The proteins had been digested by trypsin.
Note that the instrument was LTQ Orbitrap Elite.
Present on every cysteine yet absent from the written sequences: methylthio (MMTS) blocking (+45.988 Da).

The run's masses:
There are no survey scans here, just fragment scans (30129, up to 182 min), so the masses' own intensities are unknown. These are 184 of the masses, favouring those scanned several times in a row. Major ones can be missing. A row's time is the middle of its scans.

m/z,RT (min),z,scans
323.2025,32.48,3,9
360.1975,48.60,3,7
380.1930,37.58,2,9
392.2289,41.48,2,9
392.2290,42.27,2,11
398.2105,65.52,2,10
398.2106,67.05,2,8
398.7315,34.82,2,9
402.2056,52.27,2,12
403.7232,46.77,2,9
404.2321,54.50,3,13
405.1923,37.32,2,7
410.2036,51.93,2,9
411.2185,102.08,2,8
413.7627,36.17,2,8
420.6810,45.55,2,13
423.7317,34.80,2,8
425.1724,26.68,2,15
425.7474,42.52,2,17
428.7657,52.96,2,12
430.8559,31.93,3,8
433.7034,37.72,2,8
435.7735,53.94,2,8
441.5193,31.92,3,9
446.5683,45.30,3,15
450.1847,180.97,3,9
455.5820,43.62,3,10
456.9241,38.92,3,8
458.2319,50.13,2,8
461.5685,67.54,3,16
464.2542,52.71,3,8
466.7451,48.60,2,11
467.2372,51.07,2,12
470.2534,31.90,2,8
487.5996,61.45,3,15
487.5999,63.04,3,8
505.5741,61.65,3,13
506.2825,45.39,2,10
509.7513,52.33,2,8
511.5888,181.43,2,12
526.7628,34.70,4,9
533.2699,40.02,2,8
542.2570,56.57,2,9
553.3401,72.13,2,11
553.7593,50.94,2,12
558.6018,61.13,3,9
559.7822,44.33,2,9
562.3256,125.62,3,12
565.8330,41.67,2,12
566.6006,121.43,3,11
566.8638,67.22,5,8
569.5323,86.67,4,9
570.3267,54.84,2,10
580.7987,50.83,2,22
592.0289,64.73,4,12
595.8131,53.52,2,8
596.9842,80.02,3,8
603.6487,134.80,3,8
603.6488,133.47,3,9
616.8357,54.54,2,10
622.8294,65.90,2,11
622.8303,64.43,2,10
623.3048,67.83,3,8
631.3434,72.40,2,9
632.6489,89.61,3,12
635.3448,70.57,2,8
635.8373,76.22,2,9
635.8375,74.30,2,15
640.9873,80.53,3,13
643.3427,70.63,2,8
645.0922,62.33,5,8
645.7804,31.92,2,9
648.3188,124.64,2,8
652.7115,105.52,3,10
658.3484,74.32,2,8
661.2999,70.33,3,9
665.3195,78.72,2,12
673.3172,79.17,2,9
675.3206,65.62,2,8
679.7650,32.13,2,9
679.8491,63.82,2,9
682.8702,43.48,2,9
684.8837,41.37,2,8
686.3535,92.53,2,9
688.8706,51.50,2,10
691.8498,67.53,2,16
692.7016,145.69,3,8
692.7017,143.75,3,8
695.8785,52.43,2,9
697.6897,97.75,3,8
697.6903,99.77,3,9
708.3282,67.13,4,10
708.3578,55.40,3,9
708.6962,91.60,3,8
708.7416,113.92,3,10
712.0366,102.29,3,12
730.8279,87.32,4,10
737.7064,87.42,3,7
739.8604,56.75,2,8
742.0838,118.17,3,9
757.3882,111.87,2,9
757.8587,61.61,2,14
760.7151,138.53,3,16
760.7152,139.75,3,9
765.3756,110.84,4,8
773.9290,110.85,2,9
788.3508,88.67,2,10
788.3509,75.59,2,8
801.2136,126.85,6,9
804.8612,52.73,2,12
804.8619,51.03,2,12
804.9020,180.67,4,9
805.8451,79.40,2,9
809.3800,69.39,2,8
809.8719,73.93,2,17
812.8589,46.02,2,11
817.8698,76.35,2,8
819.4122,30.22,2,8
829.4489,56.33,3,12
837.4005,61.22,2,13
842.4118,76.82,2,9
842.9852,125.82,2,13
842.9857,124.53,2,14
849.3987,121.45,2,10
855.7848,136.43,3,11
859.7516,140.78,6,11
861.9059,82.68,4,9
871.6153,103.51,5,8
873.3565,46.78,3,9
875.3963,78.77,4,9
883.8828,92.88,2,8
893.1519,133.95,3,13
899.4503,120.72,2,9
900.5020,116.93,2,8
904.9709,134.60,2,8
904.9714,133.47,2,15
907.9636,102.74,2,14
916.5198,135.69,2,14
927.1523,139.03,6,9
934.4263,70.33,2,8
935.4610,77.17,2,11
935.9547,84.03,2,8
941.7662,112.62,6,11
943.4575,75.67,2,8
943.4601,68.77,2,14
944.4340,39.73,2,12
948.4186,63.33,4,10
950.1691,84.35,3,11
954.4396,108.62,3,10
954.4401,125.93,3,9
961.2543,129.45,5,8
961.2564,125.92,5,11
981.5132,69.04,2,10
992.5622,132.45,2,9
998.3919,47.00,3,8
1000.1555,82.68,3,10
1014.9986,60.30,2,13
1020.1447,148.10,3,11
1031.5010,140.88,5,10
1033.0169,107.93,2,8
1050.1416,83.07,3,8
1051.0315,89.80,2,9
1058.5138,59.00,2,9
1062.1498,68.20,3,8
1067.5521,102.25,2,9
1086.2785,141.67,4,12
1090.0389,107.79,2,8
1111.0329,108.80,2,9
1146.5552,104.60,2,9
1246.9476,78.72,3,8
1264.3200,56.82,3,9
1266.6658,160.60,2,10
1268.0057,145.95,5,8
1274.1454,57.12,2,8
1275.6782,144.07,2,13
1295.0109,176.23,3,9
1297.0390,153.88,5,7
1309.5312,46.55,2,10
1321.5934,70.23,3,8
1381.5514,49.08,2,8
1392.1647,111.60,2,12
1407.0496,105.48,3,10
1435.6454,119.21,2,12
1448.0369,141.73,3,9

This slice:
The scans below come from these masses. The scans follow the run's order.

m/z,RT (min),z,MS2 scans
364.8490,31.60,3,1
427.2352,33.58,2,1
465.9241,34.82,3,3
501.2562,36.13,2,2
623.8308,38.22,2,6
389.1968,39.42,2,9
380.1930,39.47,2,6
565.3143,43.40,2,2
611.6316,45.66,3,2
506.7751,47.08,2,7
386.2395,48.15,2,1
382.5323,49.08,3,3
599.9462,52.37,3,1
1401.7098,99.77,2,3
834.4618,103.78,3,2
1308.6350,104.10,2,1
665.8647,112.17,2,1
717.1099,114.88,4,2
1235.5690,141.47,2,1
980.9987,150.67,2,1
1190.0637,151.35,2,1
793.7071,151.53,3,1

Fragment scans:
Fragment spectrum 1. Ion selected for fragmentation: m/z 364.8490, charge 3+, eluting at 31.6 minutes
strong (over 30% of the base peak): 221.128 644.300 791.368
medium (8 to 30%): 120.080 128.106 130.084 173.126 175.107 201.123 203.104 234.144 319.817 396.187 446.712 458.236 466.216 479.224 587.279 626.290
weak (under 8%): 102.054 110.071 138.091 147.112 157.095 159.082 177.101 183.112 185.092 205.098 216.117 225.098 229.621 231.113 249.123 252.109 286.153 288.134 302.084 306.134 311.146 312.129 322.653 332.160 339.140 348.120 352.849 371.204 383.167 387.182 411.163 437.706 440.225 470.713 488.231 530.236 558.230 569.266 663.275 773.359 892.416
Best match: VTTFGESHSK 0.99
Ions assigned: 147.112 [y1] | 234.144 [y2] | 371.204 [y3] | 458.236 [y4] | 229.621 [y4^2] | 587.279 [y5] | 644.300 [y6] | 322.653 [y6^2] | 791.368 [y7] | 396.187 [y7^2] | 892.416 [y8] | 446.712 [y8^2] | 201.123 [b2] | 130.084 [y1-NH3] | 177.101 [y3-H2O^2] | 440.225 [y4-H2O] | 569.266 [y5-H2O] | 626.290 [y6-H2O] | 773.359 [y7-H2O] | 387.182 [y7-H2O^2] | 437.706 [y8-H2O^2] | 488.231 [y9-H2O^2] | 183.112 [b2-H2O] | 173.126 [a2] | 175.107 [TT-CO internal] | 185.092 [TT-H2O internal] | 203.104 [TT internal] | 205.098 [FG internal] | 221.128 [TF-CO internal] | 225.098 [SH internal] | 231.113 [TF-H2O internal] | 249.123 [TF internal] | 312.129 [SHS internal] | 411.163 [GESH internal] | 102.054 [imm E] | 110.071 [imm H] | 120.080 [imm F]

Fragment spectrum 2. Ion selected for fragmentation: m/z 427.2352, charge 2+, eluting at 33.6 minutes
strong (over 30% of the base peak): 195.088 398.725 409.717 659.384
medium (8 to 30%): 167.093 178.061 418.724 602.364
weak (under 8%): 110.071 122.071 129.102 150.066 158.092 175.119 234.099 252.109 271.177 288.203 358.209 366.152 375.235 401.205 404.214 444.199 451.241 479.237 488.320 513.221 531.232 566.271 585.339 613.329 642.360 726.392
Best match: GHGNISIR 0.99
Ions assigned: 175.119 [y1] | 288.203 [y2] | 375.235 [y3] | 488.320 [y4] | 602.364 [y5] | 659.384 [y6] | 398.725 [y7^2] | 195.088 [b2] | 252.109 [b3] | 366.152 [b4] | 479.237 [b5] | 566.271 [b6] | 158.092 [y1-NH3] | 271.177 [y2-NH3] | 358.209 [y3-NH3] | 585.339 [y5-NH3] | 642.360 [y6-NH3] | 234.099 [b3-H2O] | 167.093 [a2] | 451.241 [a5] | 418.724 [parent-NH3^2] | 110.071 [imm H]

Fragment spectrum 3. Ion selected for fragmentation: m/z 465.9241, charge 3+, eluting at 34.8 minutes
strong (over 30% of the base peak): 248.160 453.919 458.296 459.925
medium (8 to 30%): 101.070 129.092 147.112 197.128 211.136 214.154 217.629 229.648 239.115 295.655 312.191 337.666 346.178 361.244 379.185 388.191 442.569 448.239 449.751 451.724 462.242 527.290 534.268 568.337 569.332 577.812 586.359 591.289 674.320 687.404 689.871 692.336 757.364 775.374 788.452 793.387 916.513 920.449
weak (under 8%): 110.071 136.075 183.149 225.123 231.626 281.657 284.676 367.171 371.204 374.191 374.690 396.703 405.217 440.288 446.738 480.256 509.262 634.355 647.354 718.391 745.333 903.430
Best match: QITHQTTQPLTK 0.99
Ions assigned: 147.112 [y1] | 248.160 [y2] | 361.244 [y3] | 458.296 [y4] | 229.648 [y4^2] | 586.359 [y5] | 687.404 [y6] | 788.452 [y7] | 916.513 [y8] | 527.290 [y9^2] | 577.812 [y10^2] | 634.355 [y11^2] | 480.256 [b4] | 440.288 [y4-H2O] | 568.337 [y5-H2O] | 569.332 [y5-NH3] | 284.676 [y5-H2O^2] | 449.751 [y8-H2O^2] | 225.123 [b2-NH3] | 462.242 [b4-H2O] | 231.626 [b4-H2O^2] | 591.289 [b5-NH3] | 295.655 [b5-H2O^2] | 692.336 [b6-NH3] | 346.178 [b6-H2O^2] | 793.387 [b7-NH3] | 396.703 [b7-H2O^2] | 920.449 [b8-H2O] | 509.262 [b9-H2O^2] | 101.070 [a1] | 214.154 [a2] | 459.925 [parent-H2O^3] | 239.115 [TH internal] | 312.191 [PLT internal] | 367.171 [THQ internal] | 110.071 [imm H]

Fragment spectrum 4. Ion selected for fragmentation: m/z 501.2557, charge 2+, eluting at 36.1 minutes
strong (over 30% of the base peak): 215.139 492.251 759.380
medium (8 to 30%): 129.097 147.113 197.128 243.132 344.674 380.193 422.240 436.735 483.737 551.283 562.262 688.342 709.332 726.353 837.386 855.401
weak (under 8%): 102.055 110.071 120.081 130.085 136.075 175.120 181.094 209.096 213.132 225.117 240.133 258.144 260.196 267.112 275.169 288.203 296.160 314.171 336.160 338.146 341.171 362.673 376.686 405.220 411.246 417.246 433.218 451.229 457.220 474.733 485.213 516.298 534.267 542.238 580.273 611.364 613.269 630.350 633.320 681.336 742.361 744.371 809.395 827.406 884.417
Best match: EIAHEFQK 0.99
Ions assigned: 147.113 [y1] | 275.169 [y2] | 422.240 [y3] | 551.283 [y4] | 688.342 [y5] | 344.674 [y5^2] | 759.380 [y6] | 380.193 [y6^2] | 436.735 [y7^2] | 243.132 [b2] | 314.171 [b3] | 451.229 [b4] | 580.273 [b5] | 855.401 [b7] | 130.085 [y1-NH3] | 258.144 [y2-NH3] | 336.160 [y5-NH3^2] | 296.160 [b3-H2O] | 433.218 [b4-H2O] | 562.262 [b5-H2O] | 709.332 [b6-H2O] | 837.386 [b7-H2O] | 102.055 [a1] | 215.139 [a2] | 827.406 [a7] | 492.251 [parent-H2O^2] | 338.146 [AHE internal] | 485.213 [AHEF internal] | 542.238 [HEFQ internal] | 110.071 [imm H] | 120.081 [imm F]

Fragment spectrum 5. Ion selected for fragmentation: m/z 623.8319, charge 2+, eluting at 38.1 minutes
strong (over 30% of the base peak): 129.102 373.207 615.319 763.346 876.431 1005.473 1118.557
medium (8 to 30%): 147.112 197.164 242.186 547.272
Best match: KLEITDSSPEK 0.99
Ions assigned: 147.112 [y1] | 373.207 [y3] | 547.272 [y5] | 763.346 [y7] | 876.431 [y8] | 1005.473 [y9] | 1118.557 [y10] | 242.186 [b2] | 129.102 [y1-H2O] | 615.319 [parent-NH3^2]

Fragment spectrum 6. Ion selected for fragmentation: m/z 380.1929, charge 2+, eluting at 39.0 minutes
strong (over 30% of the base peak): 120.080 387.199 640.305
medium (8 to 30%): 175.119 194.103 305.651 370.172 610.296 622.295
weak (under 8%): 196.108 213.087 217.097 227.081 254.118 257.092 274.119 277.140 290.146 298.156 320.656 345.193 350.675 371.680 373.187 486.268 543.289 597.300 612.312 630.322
Best match: FS[-18.0106]GVPDR 0.80; or none of these 0.20
Ions assigned: 175.119 [y1] | 290.146 [y2] | 387.199 [y3] | 486.268 [y4] | 543.289 [y5] | 612.312 [y6] | 217.097 [b2] | 274.119 [b3] | 373.187 [b4] | 370.172 [y3-NH3] | 345.193 [a4] | 371.680 [parent-NH3^2] | 213.087 [PD internal] | 120.080 [imm F]

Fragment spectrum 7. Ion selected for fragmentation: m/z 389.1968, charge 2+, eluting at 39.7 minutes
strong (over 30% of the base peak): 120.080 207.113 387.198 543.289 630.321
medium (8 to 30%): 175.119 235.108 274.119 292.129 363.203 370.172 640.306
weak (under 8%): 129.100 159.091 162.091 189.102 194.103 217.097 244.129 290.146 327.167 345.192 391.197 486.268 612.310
Best match: FSGVPDR 0.99
Ions assigned: 175.119 [y1] | 290.146 [y2] | 387.198 [y3] | 486.268 [y4] | 543.289 [y5] | 630.321 [y6] | 235.108 [b2] | 292.129 [b3] | 391.197 [b4] | 370.172 [y3-NH3] | 612.310 [y6-H2O] | 217.097 [b2-H2O] | 274.119 [b3-H2O] | 207.113 [a2] | 363.203 [a4] | 244.129 [SGV internal] | 120.080 [imm F]

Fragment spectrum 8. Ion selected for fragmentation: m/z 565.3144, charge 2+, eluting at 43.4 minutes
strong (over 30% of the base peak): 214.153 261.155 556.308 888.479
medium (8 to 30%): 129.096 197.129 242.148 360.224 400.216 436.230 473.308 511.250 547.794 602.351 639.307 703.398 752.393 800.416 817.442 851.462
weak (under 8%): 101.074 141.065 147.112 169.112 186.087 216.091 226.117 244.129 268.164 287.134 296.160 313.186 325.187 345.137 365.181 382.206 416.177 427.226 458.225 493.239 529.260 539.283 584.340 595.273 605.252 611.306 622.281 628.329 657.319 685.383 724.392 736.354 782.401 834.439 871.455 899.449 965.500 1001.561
Best match: QLANTEIVNK 0.99
Ions assigned: 147.112 [y1] | 261.155 [y2] | 360.224 [y3] | 473.308 [y4] | 602.351 [y5] | 703.398 [y6] | 817.442 [y7] | 888.479 [y8] | 1001.561 [y9] | 242.148 [b2] | 313.186 [b3] | 427.226 [b4] | 657.319 [b6] | 244.129 [y2-NH3] | 584.340 [y5-H2O] | 685.383 [y6-H2O] | 800.416 [y7-NH3] | 400.216 [y7-H2O^2] | 871.455 [y8-NH3] | 436.230 [y8-NH3^2] | 296.160 [b3-NH3] | 511.250 [b5-NH3] | 639.307 [b6-H2O] | 752.393 [b7-H2O] | 851.462 [b8-H2O] | 965.500 [b9-H2O] | 214.153 [a2] | 556.308 [parent-H2O^2] | 186.087 [AN internal] | 287.134 [ANT internal] | 345.137 [NTE internal] | 416.177 [ANTE internal] | 458.225 [NTEI internal]

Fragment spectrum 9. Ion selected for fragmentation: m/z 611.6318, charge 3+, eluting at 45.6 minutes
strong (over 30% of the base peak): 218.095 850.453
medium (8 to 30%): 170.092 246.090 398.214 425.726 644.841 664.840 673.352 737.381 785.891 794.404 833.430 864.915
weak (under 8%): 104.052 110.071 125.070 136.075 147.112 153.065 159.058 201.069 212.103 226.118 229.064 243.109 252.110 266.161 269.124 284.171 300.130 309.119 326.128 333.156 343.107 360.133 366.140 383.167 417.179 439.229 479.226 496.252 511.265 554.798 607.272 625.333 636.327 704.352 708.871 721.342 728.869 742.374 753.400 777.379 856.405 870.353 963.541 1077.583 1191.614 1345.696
Best match: NMNGAGPNNLPQNINHK 0.99
Ions assigned: 147.112 [y1] | 284.171 [y2] | 398.214 [y3] | 753.400 [y6] | 850.453 [y7] | 425.726 [y7^2] | 963.541 [y8] | 1077.583 [y9] | 1191.614 [y10] | 644.841 [y11^2] | 1345.696 [y12] | 673.352 [y12^2] | 708.871 [y13^2] | 737.381 [y14^2] | 794.404 [y15^2] | 246.090 [b2] | 360.133 [b3] | 870.353 [b9] | 266.161 [y2-H2O] | 833.430 [y7-NH3] | 636.327 [y11-NH3^2] | 664.840 [y12-NH3^2] | 728.869 [y14-NH3^2] | 785.891 [y15-NH3^2] | 229.064 [b2-NH3] | 343.107 [b3-NH3] | 218.095 [a2] | 212.103 [PN internal] | 226.118 [PQ internal] | 243.109 [QN internal] | 252.110 [NH internal] | 269.124 [GPN internal] | 300.130 [NGAG internal] | 383.167 [GPNN internal] | 439.229 [PNNL internal] | 104.052 [imm M] | 110.071 [imm H]

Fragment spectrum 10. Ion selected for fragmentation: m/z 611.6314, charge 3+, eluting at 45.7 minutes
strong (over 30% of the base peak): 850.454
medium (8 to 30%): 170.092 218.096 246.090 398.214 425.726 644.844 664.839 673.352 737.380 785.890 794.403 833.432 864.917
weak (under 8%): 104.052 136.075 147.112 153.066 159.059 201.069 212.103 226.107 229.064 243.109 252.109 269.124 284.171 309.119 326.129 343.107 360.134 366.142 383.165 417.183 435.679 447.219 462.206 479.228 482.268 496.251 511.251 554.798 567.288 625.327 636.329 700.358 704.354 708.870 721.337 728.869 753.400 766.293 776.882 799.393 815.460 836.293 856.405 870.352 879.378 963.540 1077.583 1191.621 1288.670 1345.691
Same precursor as scan 9 and at about the same time. Recurring here: that scan's y9, y10, y11^2, y12, y12^2, y13^2, y14^2 and y15^2.
Best match: NMNGAGPNNLPQNINHK 0.99
Ions assigned: 147.112 [y1] | 284.171 [y2] | 398.214 [y3] | 753.400 [y6] | 850.454 [y7] | 425.726 [y7^2] | 963.540 [y8] | 482.268 [y8^2] | 1077.583 [y9] | 1191.621 [y10] | 1288.670 [y11] | 644.844 [y11^2] | 1345.691 [y12] | 673.352 [y12^2] | 708.870 [y13^2] | 737.380 [y14^2] | 794.403 [y15^2] | 246.090 [b2] | 360.134 [b3] | 870.352 [b9] | 833.432 [y7-NH3] | 636.329 [y11-NH3^2] | 664.839 [y12-NH3^2] | 700.358 [y13-NH3^2] | 728.869 [y14-NH3^2] | 785.890 [y15-NH3^2] | 229.064 [b2-NH3] | 343.107 [b3-NH3] | 218.096 [a2] | 212.103 [PN internal] | 243.109 [QN internal] | 252.109 [NH internal] | 269.124 [GPN internal] | 383.165 [GPNN internal] | 567.288 [PQNIN internal] | 104.052 [imm M]

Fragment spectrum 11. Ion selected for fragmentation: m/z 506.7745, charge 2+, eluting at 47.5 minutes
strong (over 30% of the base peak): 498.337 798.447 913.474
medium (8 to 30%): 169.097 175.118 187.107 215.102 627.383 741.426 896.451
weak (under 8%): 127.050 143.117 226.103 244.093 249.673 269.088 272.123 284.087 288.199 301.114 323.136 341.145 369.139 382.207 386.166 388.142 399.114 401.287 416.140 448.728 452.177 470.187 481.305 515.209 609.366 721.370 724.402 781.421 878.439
Best match: VDGNQ[+0.9840]PLIR 0.99
Ions assigned: 175.118 [y1] | 288.199 [y2] | 401.287 [y3] | 498.337 [y4] | 249.673 [y4^2] | 627.383 [y5] | 741.426 [y6] | 798.447 [y7] | 913.474 [y8] | 215.102 [b2] | 272.123 [b3] | 386.166 [b4] | 515.209 [b5] | 724.402 [y6-NH3] | 781.421 [y7-NH3] | 896.451 [y8-NH3] | 448.728 [y8-NH3^2] | 369.139 [b4-NH3] | 187.107 [a2] | 244.093 [NQ[+0.9840] internal] | 301.114 [GNQ[+0.9840] internal] | 341.145 [NQ[+0.9840]P internal] | 416.140 [DGNQ[+0.9840] internal]

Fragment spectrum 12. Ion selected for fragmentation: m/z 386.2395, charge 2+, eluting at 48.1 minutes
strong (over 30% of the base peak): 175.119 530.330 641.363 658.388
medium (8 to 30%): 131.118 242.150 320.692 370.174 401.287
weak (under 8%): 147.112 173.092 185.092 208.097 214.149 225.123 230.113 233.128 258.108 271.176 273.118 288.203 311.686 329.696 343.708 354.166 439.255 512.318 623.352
Best match: LAGELLR 0.85; or none of these 0.15
Ions assigned: 175.119 [y1] | 288.203 [y2] | 401.287 [y3] | 530.330 [y4] | 658.388 [y6] | 329.696 [y6^2] | 242.150 [b3] | 271.176 [y2-NH3] | 512.318 [y4-H2O] | 641.363 [y6-NH3] | 320.692 [y6-H2O^2] | 258.108 [AGE internal]

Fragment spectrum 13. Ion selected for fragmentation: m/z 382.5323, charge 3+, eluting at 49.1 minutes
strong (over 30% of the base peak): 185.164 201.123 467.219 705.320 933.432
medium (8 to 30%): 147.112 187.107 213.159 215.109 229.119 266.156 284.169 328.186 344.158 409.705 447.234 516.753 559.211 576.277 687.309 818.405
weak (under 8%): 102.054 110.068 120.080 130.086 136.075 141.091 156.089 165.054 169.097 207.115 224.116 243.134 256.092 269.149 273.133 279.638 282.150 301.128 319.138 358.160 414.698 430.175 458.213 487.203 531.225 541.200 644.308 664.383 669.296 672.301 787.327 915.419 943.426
Best match: LVDIEEYHK 0.99
Ions assigned: 147.112 [y1] | 284.169 [y2] | 447.234 [y3] | 576.277 [y4] | 705.320 [y5] | 818.405 [y6] | 409.705 [y6^2] | 933.432 [y7] | 467.219 [y7^2] | 516.753 [y8^2] | 213.159 [b2] | 328.186 [b3] | 130.086 [y1-NH3] | 279.638 [y4-H2O^2] | 687.309 [y5-H2O] | 344.158 [y5-H2O^2] | 915.419 [y7-H2O] | 458.213 [y7-H2O^2] | 185.164 [a2] | 201.123 [DI-CO internal] | 229.119 [DI internal] | 243.134 [IE internal] | 273.133 [YH-CO internal] | 301.128 [YH internal] | 358.160 [DIE internal] | 430.175 [EYH internal] | 487.203 [DIEE internal] | 559.211 [EEYH internal] | 102.054 [imm E] | 136.075 [imm Y]

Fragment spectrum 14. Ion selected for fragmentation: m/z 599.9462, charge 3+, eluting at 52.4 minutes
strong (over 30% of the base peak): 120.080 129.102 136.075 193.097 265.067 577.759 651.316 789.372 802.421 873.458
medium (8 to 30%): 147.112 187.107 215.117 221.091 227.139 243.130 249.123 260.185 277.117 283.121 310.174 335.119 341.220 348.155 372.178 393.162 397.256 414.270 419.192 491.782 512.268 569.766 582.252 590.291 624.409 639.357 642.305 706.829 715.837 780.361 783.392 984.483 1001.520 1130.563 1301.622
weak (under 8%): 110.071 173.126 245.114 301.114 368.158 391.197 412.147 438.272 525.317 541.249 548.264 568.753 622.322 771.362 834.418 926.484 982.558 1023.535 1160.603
Best match: GYFEGNEQAYNQHIK 0.99
Ions assigned: 147.112 [y1] | 397.256 [y3] | 525.317 [y4] | 639.357 [y5] | 802.421 [y6] | 873.458 [y7] | 1001.520 [y8] | 1130.563 [y9] | 1301.622 [y11] | 651.316 [y11^2] | 715.837 [y12^2] | 789.372 [y13^2] | 221.091 [b2] | 368.158 [b3] | 129.102 [y1-H2O] | 984.483 [y8-NH3] | 642.305 [y11-H2O^2] | 706.829 [y12-H2O^2] | 780.361 [y13-H2O^2] | 193.097 [a2] | 249.123 [FE-CO internal] | 277.117 [FE internal] | 301.114 [EGN internal] | 110.071 [imm H] | 120.080 [imm F] | 136.075 [imm Y]

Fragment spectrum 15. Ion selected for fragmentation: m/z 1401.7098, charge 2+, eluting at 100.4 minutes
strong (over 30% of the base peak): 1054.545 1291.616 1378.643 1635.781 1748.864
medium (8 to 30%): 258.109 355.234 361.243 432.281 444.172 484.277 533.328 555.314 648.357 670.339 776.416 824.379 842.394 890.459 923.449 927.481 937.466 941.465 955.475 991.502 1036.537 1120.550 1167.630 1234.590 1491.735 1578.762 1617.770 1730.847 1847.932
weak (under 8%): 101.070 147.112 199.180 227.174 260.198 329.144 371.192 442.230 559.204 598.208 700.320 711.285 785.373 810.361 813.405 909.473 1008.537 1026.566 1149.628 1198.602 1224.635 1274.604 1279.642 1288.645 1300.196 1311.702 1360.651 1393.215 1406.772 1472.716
Best match: LIQEADS[+27.9949]GLVLGSLSGNETNQDTATLK 0.90
Ions assigned: 147.112 [y1] | 260.198 [y2] | 361.243 [y3] | 432.281 [y4] | 533.328 [y5] | 648.357 [y6] | 776.416 [y7] | 890.459 [y8] | 991.502 [y9] | 1120.550 [y10] | 1234.590 [y11] | 1291.616 [y12] | 1378.643 [y13] | 1491.735 [y14] | 1578.762 [y15] | 1635.781 [y16] | 1748.864 [y17] | 1847.932 [y18] | 227.174 [b2] | 355.234 [b3] | 484.277 [b4] | 555.314 [b5] | 670.339 [b6] | 785.373 [b7] | 842.394 [b8] | 955.475 [b9] | 1054.545 [b10] | 1167.630 [b11] | 1224.635 [b12] | 1360.651 [y13-H2O] | 1617.770 [y16-H2O] | 1730.847 [y17-H2O] | 824.379 [b8-H2O] | 937.466 [b9-H2O] | 1036.537 [b10-H2O] | 1149.628 [b11-H2O] | 199.180 [a2] | 927.481 [a9] | 258.109 [QE internal] | 329.144 [QEA internal] | 371.192 [IQE internal] | 442.230 [IQEA internal] | 444.172 [QEAD internal] | 101.070 [imm Q]

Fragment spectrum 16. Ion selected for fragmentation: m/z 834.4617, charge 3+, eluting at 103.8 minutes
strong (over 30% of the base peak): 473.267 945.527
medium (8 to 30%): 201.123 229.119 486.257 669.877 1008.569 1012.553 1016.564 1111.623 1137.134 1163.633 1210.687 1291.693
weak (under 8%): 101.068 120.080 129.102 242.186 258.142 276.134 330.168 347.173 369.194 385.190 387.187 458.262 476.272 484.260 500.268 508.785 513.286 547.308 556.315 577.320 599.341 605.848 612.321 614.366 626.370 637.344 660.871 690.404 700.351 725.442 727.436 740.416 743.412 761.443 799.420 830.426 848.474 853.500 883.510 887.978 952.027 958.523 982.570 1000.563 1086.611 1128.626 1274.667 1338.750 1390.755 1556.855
Best match: VETGVLKPGMVVQFAPSAITTEVK 0.99
Ions assigned: 476.272 [y4] | 577.320 [y5] | 690.404 [y6] | 761.443 [y7] | 848.474 [y8] | 945.527 [y9] | 473.267 [y9^2] | 1016.564 [y10] | 508.785 [y10^2] | 1163.633 [y11] | 1291.693 [y12] | 1390.755 [y13] | 887.978 [y17^2] | 952.027 [y18^2] | 1008.569 [y19^2] | 1086.611 [y21^2] | 1137.134 [y22^2] | 229.119 [b2] | 330.168 [b3] | 387.187 [b4] | 486.257 [b5] | 599.341 [b6] | 727.436 [b7] | 1012.553 [b10] | 1111.623 [b11] | 556.315 [b11^2] | 1210.687 [b12] | 605.848 [b12^2] | 1338.750 [b13] | 669.877 [b13^2] | 743.412 [b14^2] | 1556.855 [b15] | 129.102 [y1-H2O] | 458.262 [y4-H2O] | 500.268 [y10-NH3^2] | 1274.667 [y12-NH3] | 637.344 [y12-H2O^2] | 1128.626 [y22-NH3^2] | 547.308 [b11-H2O^2] | 660.871 [b13-H2O^2] | 201.123 [a2] | 242.186 [LK internal] | 276.134 [QF internal] | 347.173 [QFA internal] | 385.190 [PGMV internal] | 484.260 [PGMVV internal] | 612.321 [PGMVVQ internal] | 120.080 [imm F]

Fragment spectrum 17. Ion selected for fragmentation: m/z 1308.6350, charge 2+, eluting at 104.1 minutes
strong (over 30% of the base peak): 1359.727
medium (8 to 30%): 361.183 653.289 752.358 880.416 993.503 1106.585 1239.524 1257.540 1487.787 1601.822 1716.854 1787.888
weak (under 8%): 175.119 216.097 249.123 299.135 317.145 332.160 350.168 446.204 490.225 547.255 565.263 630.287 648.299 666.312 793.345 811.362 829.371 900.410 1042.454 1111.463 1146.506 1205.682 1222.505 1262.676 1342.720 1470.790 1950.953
Best match: SQTFTTYADNQPGVLIQVYEGER 0.99
Ions assigned: 175.119 [y1] | 361.183 [y3] | 490.225 [y4] | 653.289 [y5] | 752.358 [y6] | 880.416 [y7] | 993.503 [y8] | 1106.585 [y9] | 1262.676 [y11] | 1359.727 [y12] | 1487.787 [y13] | 1601.822 [y14] | 1716.854 [y15] | 1787.888 [y16] | 1950.953 [y17] | 216.097 [b2] | 317.145 [b3] | 565.263 [b5] | 666.312 [b6] | 829.371 [b7] | 900.410 [b8] | 1257.540 [b11] | 299.135 [b3-H2O] | 446.204 [b4-H2O] | 547.255 [b5-H2O] | 648.299 [b6-H2O] | 811.362 [b7-H2O] | 1111.463 [b10-H2O] | 1239.524 [b11-H2O] | 249.123 [TF internal] | 332.160 [TFT-H2O internal] | 350.168 [TFT internal]

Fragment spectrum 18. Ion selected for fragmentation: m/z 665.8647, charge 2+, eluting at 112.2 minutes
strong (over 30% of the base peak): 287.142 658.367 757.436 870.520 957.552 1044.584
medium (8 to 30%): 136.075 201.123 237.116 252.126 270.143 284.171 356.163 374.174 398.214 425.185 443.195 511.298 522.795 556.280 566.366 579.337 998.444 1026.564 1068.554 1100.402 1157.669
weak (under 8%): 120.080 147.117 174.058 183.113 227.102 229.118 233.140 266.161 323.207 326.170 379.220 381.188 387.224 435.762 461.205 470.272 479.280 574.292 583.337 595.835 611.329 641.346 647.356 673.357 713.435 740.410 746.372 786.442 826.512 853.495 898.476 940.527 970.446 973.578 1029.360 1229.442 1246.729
Best match: [+42.0106]-MISSIVFINHK 0.99
Ions assigned: 284.171 [y2] | 398.214 [y3] | 511.298 [y4] | 658.367 [y5] | 757.436 [y6] | 379.220 [y6^2] | 870.520 [y7] | 435.762 [y7^2] | 957.552 [y8] | 479.280 [y8^2] | 1044.584 [y9] | 522.795 [y9^2] | 1157.669 [y10] | 579.337 [y10^2] | 174.058 [b1] | 287.142 [b2] | 374.174 [b3] | 461.205 [b4] | 574.292 [b5] | 673.357 [b6] | 266.161 [y2-H2O] | 381.188 [y3-NH3] | 641.346 [y5-NH3] | 740.410 [y6-NH3] | 853.495 [y7-NH3] | 940.527 [y8-NH3] | 470.272 [y8-H2O^2] | 1026.564 [y9-H2O] | 356.163 [b3-H2O] | 443.195 [b4-H2O] | 556.280 [b5-H2O] | 183.113 [IS-H2O internal] | 201.123 [IS internal] | 387.224 [SSIV internal] | 120.080 [imm F]

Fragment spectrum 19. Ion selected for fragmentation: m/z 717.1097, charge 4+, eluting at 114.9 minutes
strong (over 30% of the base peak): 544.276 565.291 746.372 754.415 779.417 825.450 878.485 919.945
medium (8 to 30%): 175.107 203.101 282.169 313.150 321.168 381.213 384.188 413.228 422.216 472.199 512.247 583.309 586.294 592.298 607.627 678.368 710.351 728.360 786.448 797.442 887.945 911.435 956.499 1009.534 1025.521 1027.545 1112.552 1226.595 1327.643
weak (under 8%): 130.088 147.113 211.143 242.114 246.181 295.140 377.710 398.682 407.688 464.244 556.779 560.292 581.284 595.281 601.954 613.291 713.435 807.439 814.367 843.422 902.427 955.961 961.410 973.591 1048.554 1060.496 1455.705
Best match: TTPPSVYPLAPGSAAQTNSM[+15.9949]VTLGCLVK 0.99
Ions assigned: 147.113 [y1] | 246.181 [y2] | 678.368 [y6] | 779.417 [y7] | 878.485 [y8] | 1025.521 [y9] | 1112.552 [y10] | 556.779 [y10^2] | 1226.595 [y11] | 1327.643 [y12] | 1455.705 [y13] | 728.360 [y13^2] | 919.945 [y18^2] | 203.101 [b2] | 583.309 [b6] | 746.372 [b7] | 843.422 [b8] | 1027.545 [b10] | 130.088 [y1-NH3] | 1048.554 [y10-CH4SO] | 887.945 [y18-CH4SO^2] | 911.435 [y18-NH3^2] | 1009.534 [b10-H2O] | 175.107 [a2] | 211.143 [PL internal] | 242.114 [PGS internal] | 313.150 [APGS internal] | 381.213 [PPSV internal] | 384.188 [PGSAA internal] | 512.247 [PGSAAQ internal] | 544.276 [PPSVY internal]

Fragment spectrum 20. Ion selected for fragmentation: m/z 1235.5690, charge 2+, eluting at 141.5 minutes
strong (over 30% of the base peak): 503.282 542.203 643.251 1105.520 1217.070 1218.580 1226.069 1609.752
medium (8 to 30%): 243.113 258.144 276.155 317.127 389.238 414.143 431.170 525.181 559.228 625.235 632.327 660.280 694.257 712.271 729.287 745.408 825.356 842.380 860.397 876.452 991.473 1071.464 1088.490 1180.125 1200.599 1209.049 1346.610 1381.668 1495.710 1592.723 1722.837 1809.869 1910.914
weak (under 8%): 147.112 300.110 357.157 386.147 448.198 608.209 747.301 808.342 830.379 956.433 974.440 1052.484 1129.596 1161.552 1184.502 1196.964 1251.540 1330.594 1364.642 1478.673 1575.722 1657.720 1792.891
Best match: QGMNQTSINNYINDMLENIEK selected as M+1 0.99
Ions assigned: 147.112 [y1] | 276.155 [y2] | 389.238 [y3] | 503.282 [y4] | 632.327 [y5] | 745.408 [y6] | 876.452 [y7] | 991.473 [y8] | 1105.520 [y9] | 1381.668 [y11] | 1495.710 [y12] | 1609.752 [y13] | 1722.837 [y14] | 1809.869 [y15] | 1910.914 [y16] | 317.127 [b3] | 431.170 [b4] | 559.228 [b5] | 660.280 [b6] | 747.301 [b7] | 860.397 [b8] | 974.440 [b9] | 1088.490 [b10] | 1251.540 [b11] | 1364.642 [b12] | 1478.673 [b13] | 258.144 [y2-H2O] | 1200.599 [y10-H2O] | 1592.723 [y13-NH3] | 414.143 [b4-NH3] | 542.203 [b5-NH3] | 643.251 [b6-NH3] | 729.287 [b7-H2O] | 842.380 [b8-H2O] | 956.433 [b9-H2O] | 1071.464 [b10-NH3] | 1346.610 [b12-H2O] | 1226.069 [parent-H2O^2]

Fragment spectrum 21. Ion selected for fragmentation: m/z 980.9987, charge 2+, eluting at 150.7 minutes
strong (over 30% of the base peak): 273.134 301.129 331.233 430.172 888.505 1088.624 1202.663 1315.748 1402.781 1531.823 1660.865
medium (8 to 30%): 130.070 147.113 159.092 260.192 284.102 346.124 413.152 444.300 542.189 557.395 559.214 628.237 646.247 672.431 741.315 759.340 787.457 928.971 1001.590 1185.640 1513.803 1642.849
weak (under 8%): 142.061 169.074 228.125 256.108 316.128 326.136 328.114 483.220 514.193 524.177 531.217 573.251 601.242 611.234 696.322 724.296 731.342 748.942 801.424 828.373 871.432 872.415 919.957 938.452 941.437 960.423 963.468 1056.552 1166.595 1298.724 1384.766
Best match: NWEESLNSLTDDLIALK 0.99
Ions assigned: 147.113 [y1] | 331.233 [y3] | 672.431 [y6] | 787.457 [y7] | 888.505 [y8] | 1001.590 [y9] | 1088.624 [y10] | 1202.663 [y11] | 1315.748 [y12] | 1402.781 [y13] | 1531.823 [y14] | 1660.865 [y15] | 301.129 [b2] | 430.172 [b3] | 559.214 [b4] | 646.247 [b5] | 1185.640 [y11-NH3] | 1298.724 [y12-NH3] | 1384.766 [y13-H2O] | 1513.803 [y14-H2O] | 1642.849 [y15-H2O] | 284.102 [b2-NH3] | 542.189 [b4-NH3] | 628.237 [b5-H2O] | 741.315 [b6-H2O] | 273.134 [a2] | 531.217 [a4] | 316.128 [WE internal] | 328.114 [EES-H2O internal] | 346.124 [EES internal] | 159.092 [imm W]

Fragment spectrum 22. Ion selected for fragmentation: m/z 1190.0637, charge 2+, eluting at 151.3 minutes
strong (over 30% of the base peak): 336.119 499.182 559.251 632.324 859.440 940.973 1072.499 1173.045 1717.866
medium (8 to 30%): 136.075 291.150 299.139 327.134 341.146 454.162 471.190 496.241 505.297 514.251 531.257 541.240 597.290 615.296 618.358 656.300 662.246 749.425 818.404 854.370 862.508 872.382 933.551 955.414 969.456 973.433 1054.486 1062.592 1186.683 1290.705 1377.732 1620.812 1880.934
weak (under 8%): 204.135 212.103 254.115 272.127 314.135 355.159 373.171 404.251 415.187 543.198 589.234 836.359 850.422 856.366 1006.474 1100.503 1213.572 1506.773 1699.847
Best match: GDYYYPNESDIEAIMLTLSGK 0.90
Ions assigned: 204.135 [y2] | 404.251 [y4] | 505.297 [y5] | 749.425 [y7] | 862.508 [y8] | 933.551 [y9] | 1062.592 [y10] | 1290.705 [y12] | 1377.732 [y13] | 1506.773 [y14] | 1620.812 [y15] | 1717.866 [y16] | 859.440 [y16^2] | 1880.934 [y17] | 940.973 [y17^2] | 336.119 [b3] | 499.182 [b4] | 662.246 [b5] | 1699.847 [y16-H2O] | 850.422 [y16-H2O^2] | 471.190 [a4] | 212.103 [PN internal] | 299.139 [YY-CO internal] | 327.134 [YY internal] | 341.146 [PNE internal] | 136.075 [imm Y]

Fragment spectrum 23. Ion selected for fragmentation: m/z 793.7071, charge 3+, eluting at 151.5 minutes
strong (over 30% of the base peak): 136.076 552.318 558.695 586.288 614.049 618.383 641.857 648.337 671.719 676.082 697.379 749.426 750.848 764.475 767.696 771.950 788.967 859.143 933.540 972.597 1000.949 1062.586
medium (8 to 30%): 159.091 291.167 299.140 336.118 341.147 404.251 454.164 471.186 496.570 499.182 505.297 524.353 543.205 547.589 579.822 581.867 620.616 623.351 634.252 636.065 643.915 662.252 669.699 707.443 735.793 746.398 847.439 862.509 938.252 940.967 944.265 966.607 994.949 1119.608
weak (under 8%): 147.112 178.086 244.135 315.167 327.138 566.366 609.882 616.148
Same neutral mass as scan 22, at another charge and at about the same time. Shared peaks include that scan's b5, y4, y5, y7, y8, y9, y10 and y17^2.
Best match: GDYYYPNESDIEAIMLTLSGK 0.99
Ions assigned: 147.112 [y1] | 291.167 [y3] | 404.251 [y4] | 505.297 [y5] | 618.383 [y6] | 749.426 [y7] | 862.509 [y8] | 933.540 [y9] | 1062.586 [y10] | 940.967 [y17^2] | 336.118 [b3] | 499.182 [b4] | 662.252 [b5] | 579.822 [y11-NH3^2] | 471.186 [a4] | 634.252 [a5] | 341.147 [PNE internal] | 543.205 [PNESD internal] | 136.076 [imm Y]

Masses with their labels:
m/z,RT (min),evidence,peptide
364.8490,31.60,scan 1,VTTFGESHSK
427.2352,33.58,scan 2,GHGNISIR
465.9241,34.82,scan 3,QITHQTTQPLTK
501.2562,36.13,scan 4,EIAHEFQK
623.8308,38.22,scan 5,KLEITDSSPEK
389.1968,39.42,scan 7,FSGVPDR
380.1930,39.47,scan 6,FS[-18.0106]GVPDR (uncertain)
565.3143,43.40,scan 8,QLANTEIVNK
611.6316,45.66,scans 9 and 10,NMNGAGPNNLPQNINHK
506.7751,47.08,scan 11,VDGNQ[+0.9840]PLIR
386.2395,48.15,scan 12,LAGELLR
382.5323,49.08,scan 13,LVDIEEYHK
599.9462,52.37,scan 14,GYFEGNEQAYNQHIK
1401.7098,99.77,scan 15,LIQEADS[+27.9949]GLVLGSLSGNETNQDTATLK
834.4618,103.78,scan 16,VETGVLKPGMVVQFAPSAITTEVK
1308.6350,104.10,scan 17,SQTFTTYADNQPGVLIQVYEGER
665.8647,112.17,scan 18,[+42.0106]-MISSIVFINHK
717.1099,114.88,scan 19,TTPPSVYPLAPGSAAQTNSM[+15.9949]VTLGCLVK
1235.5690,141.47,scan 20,QGMNQTSINNYINDMLENIEK selected as M+1
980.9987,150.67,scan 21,NWEESLNSLTDDLIALK
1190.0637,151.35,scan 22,GDYYYPNESDIEAIMLTLSGK
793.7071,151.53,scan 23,GDYYYPNESDIEAIMLTLSGK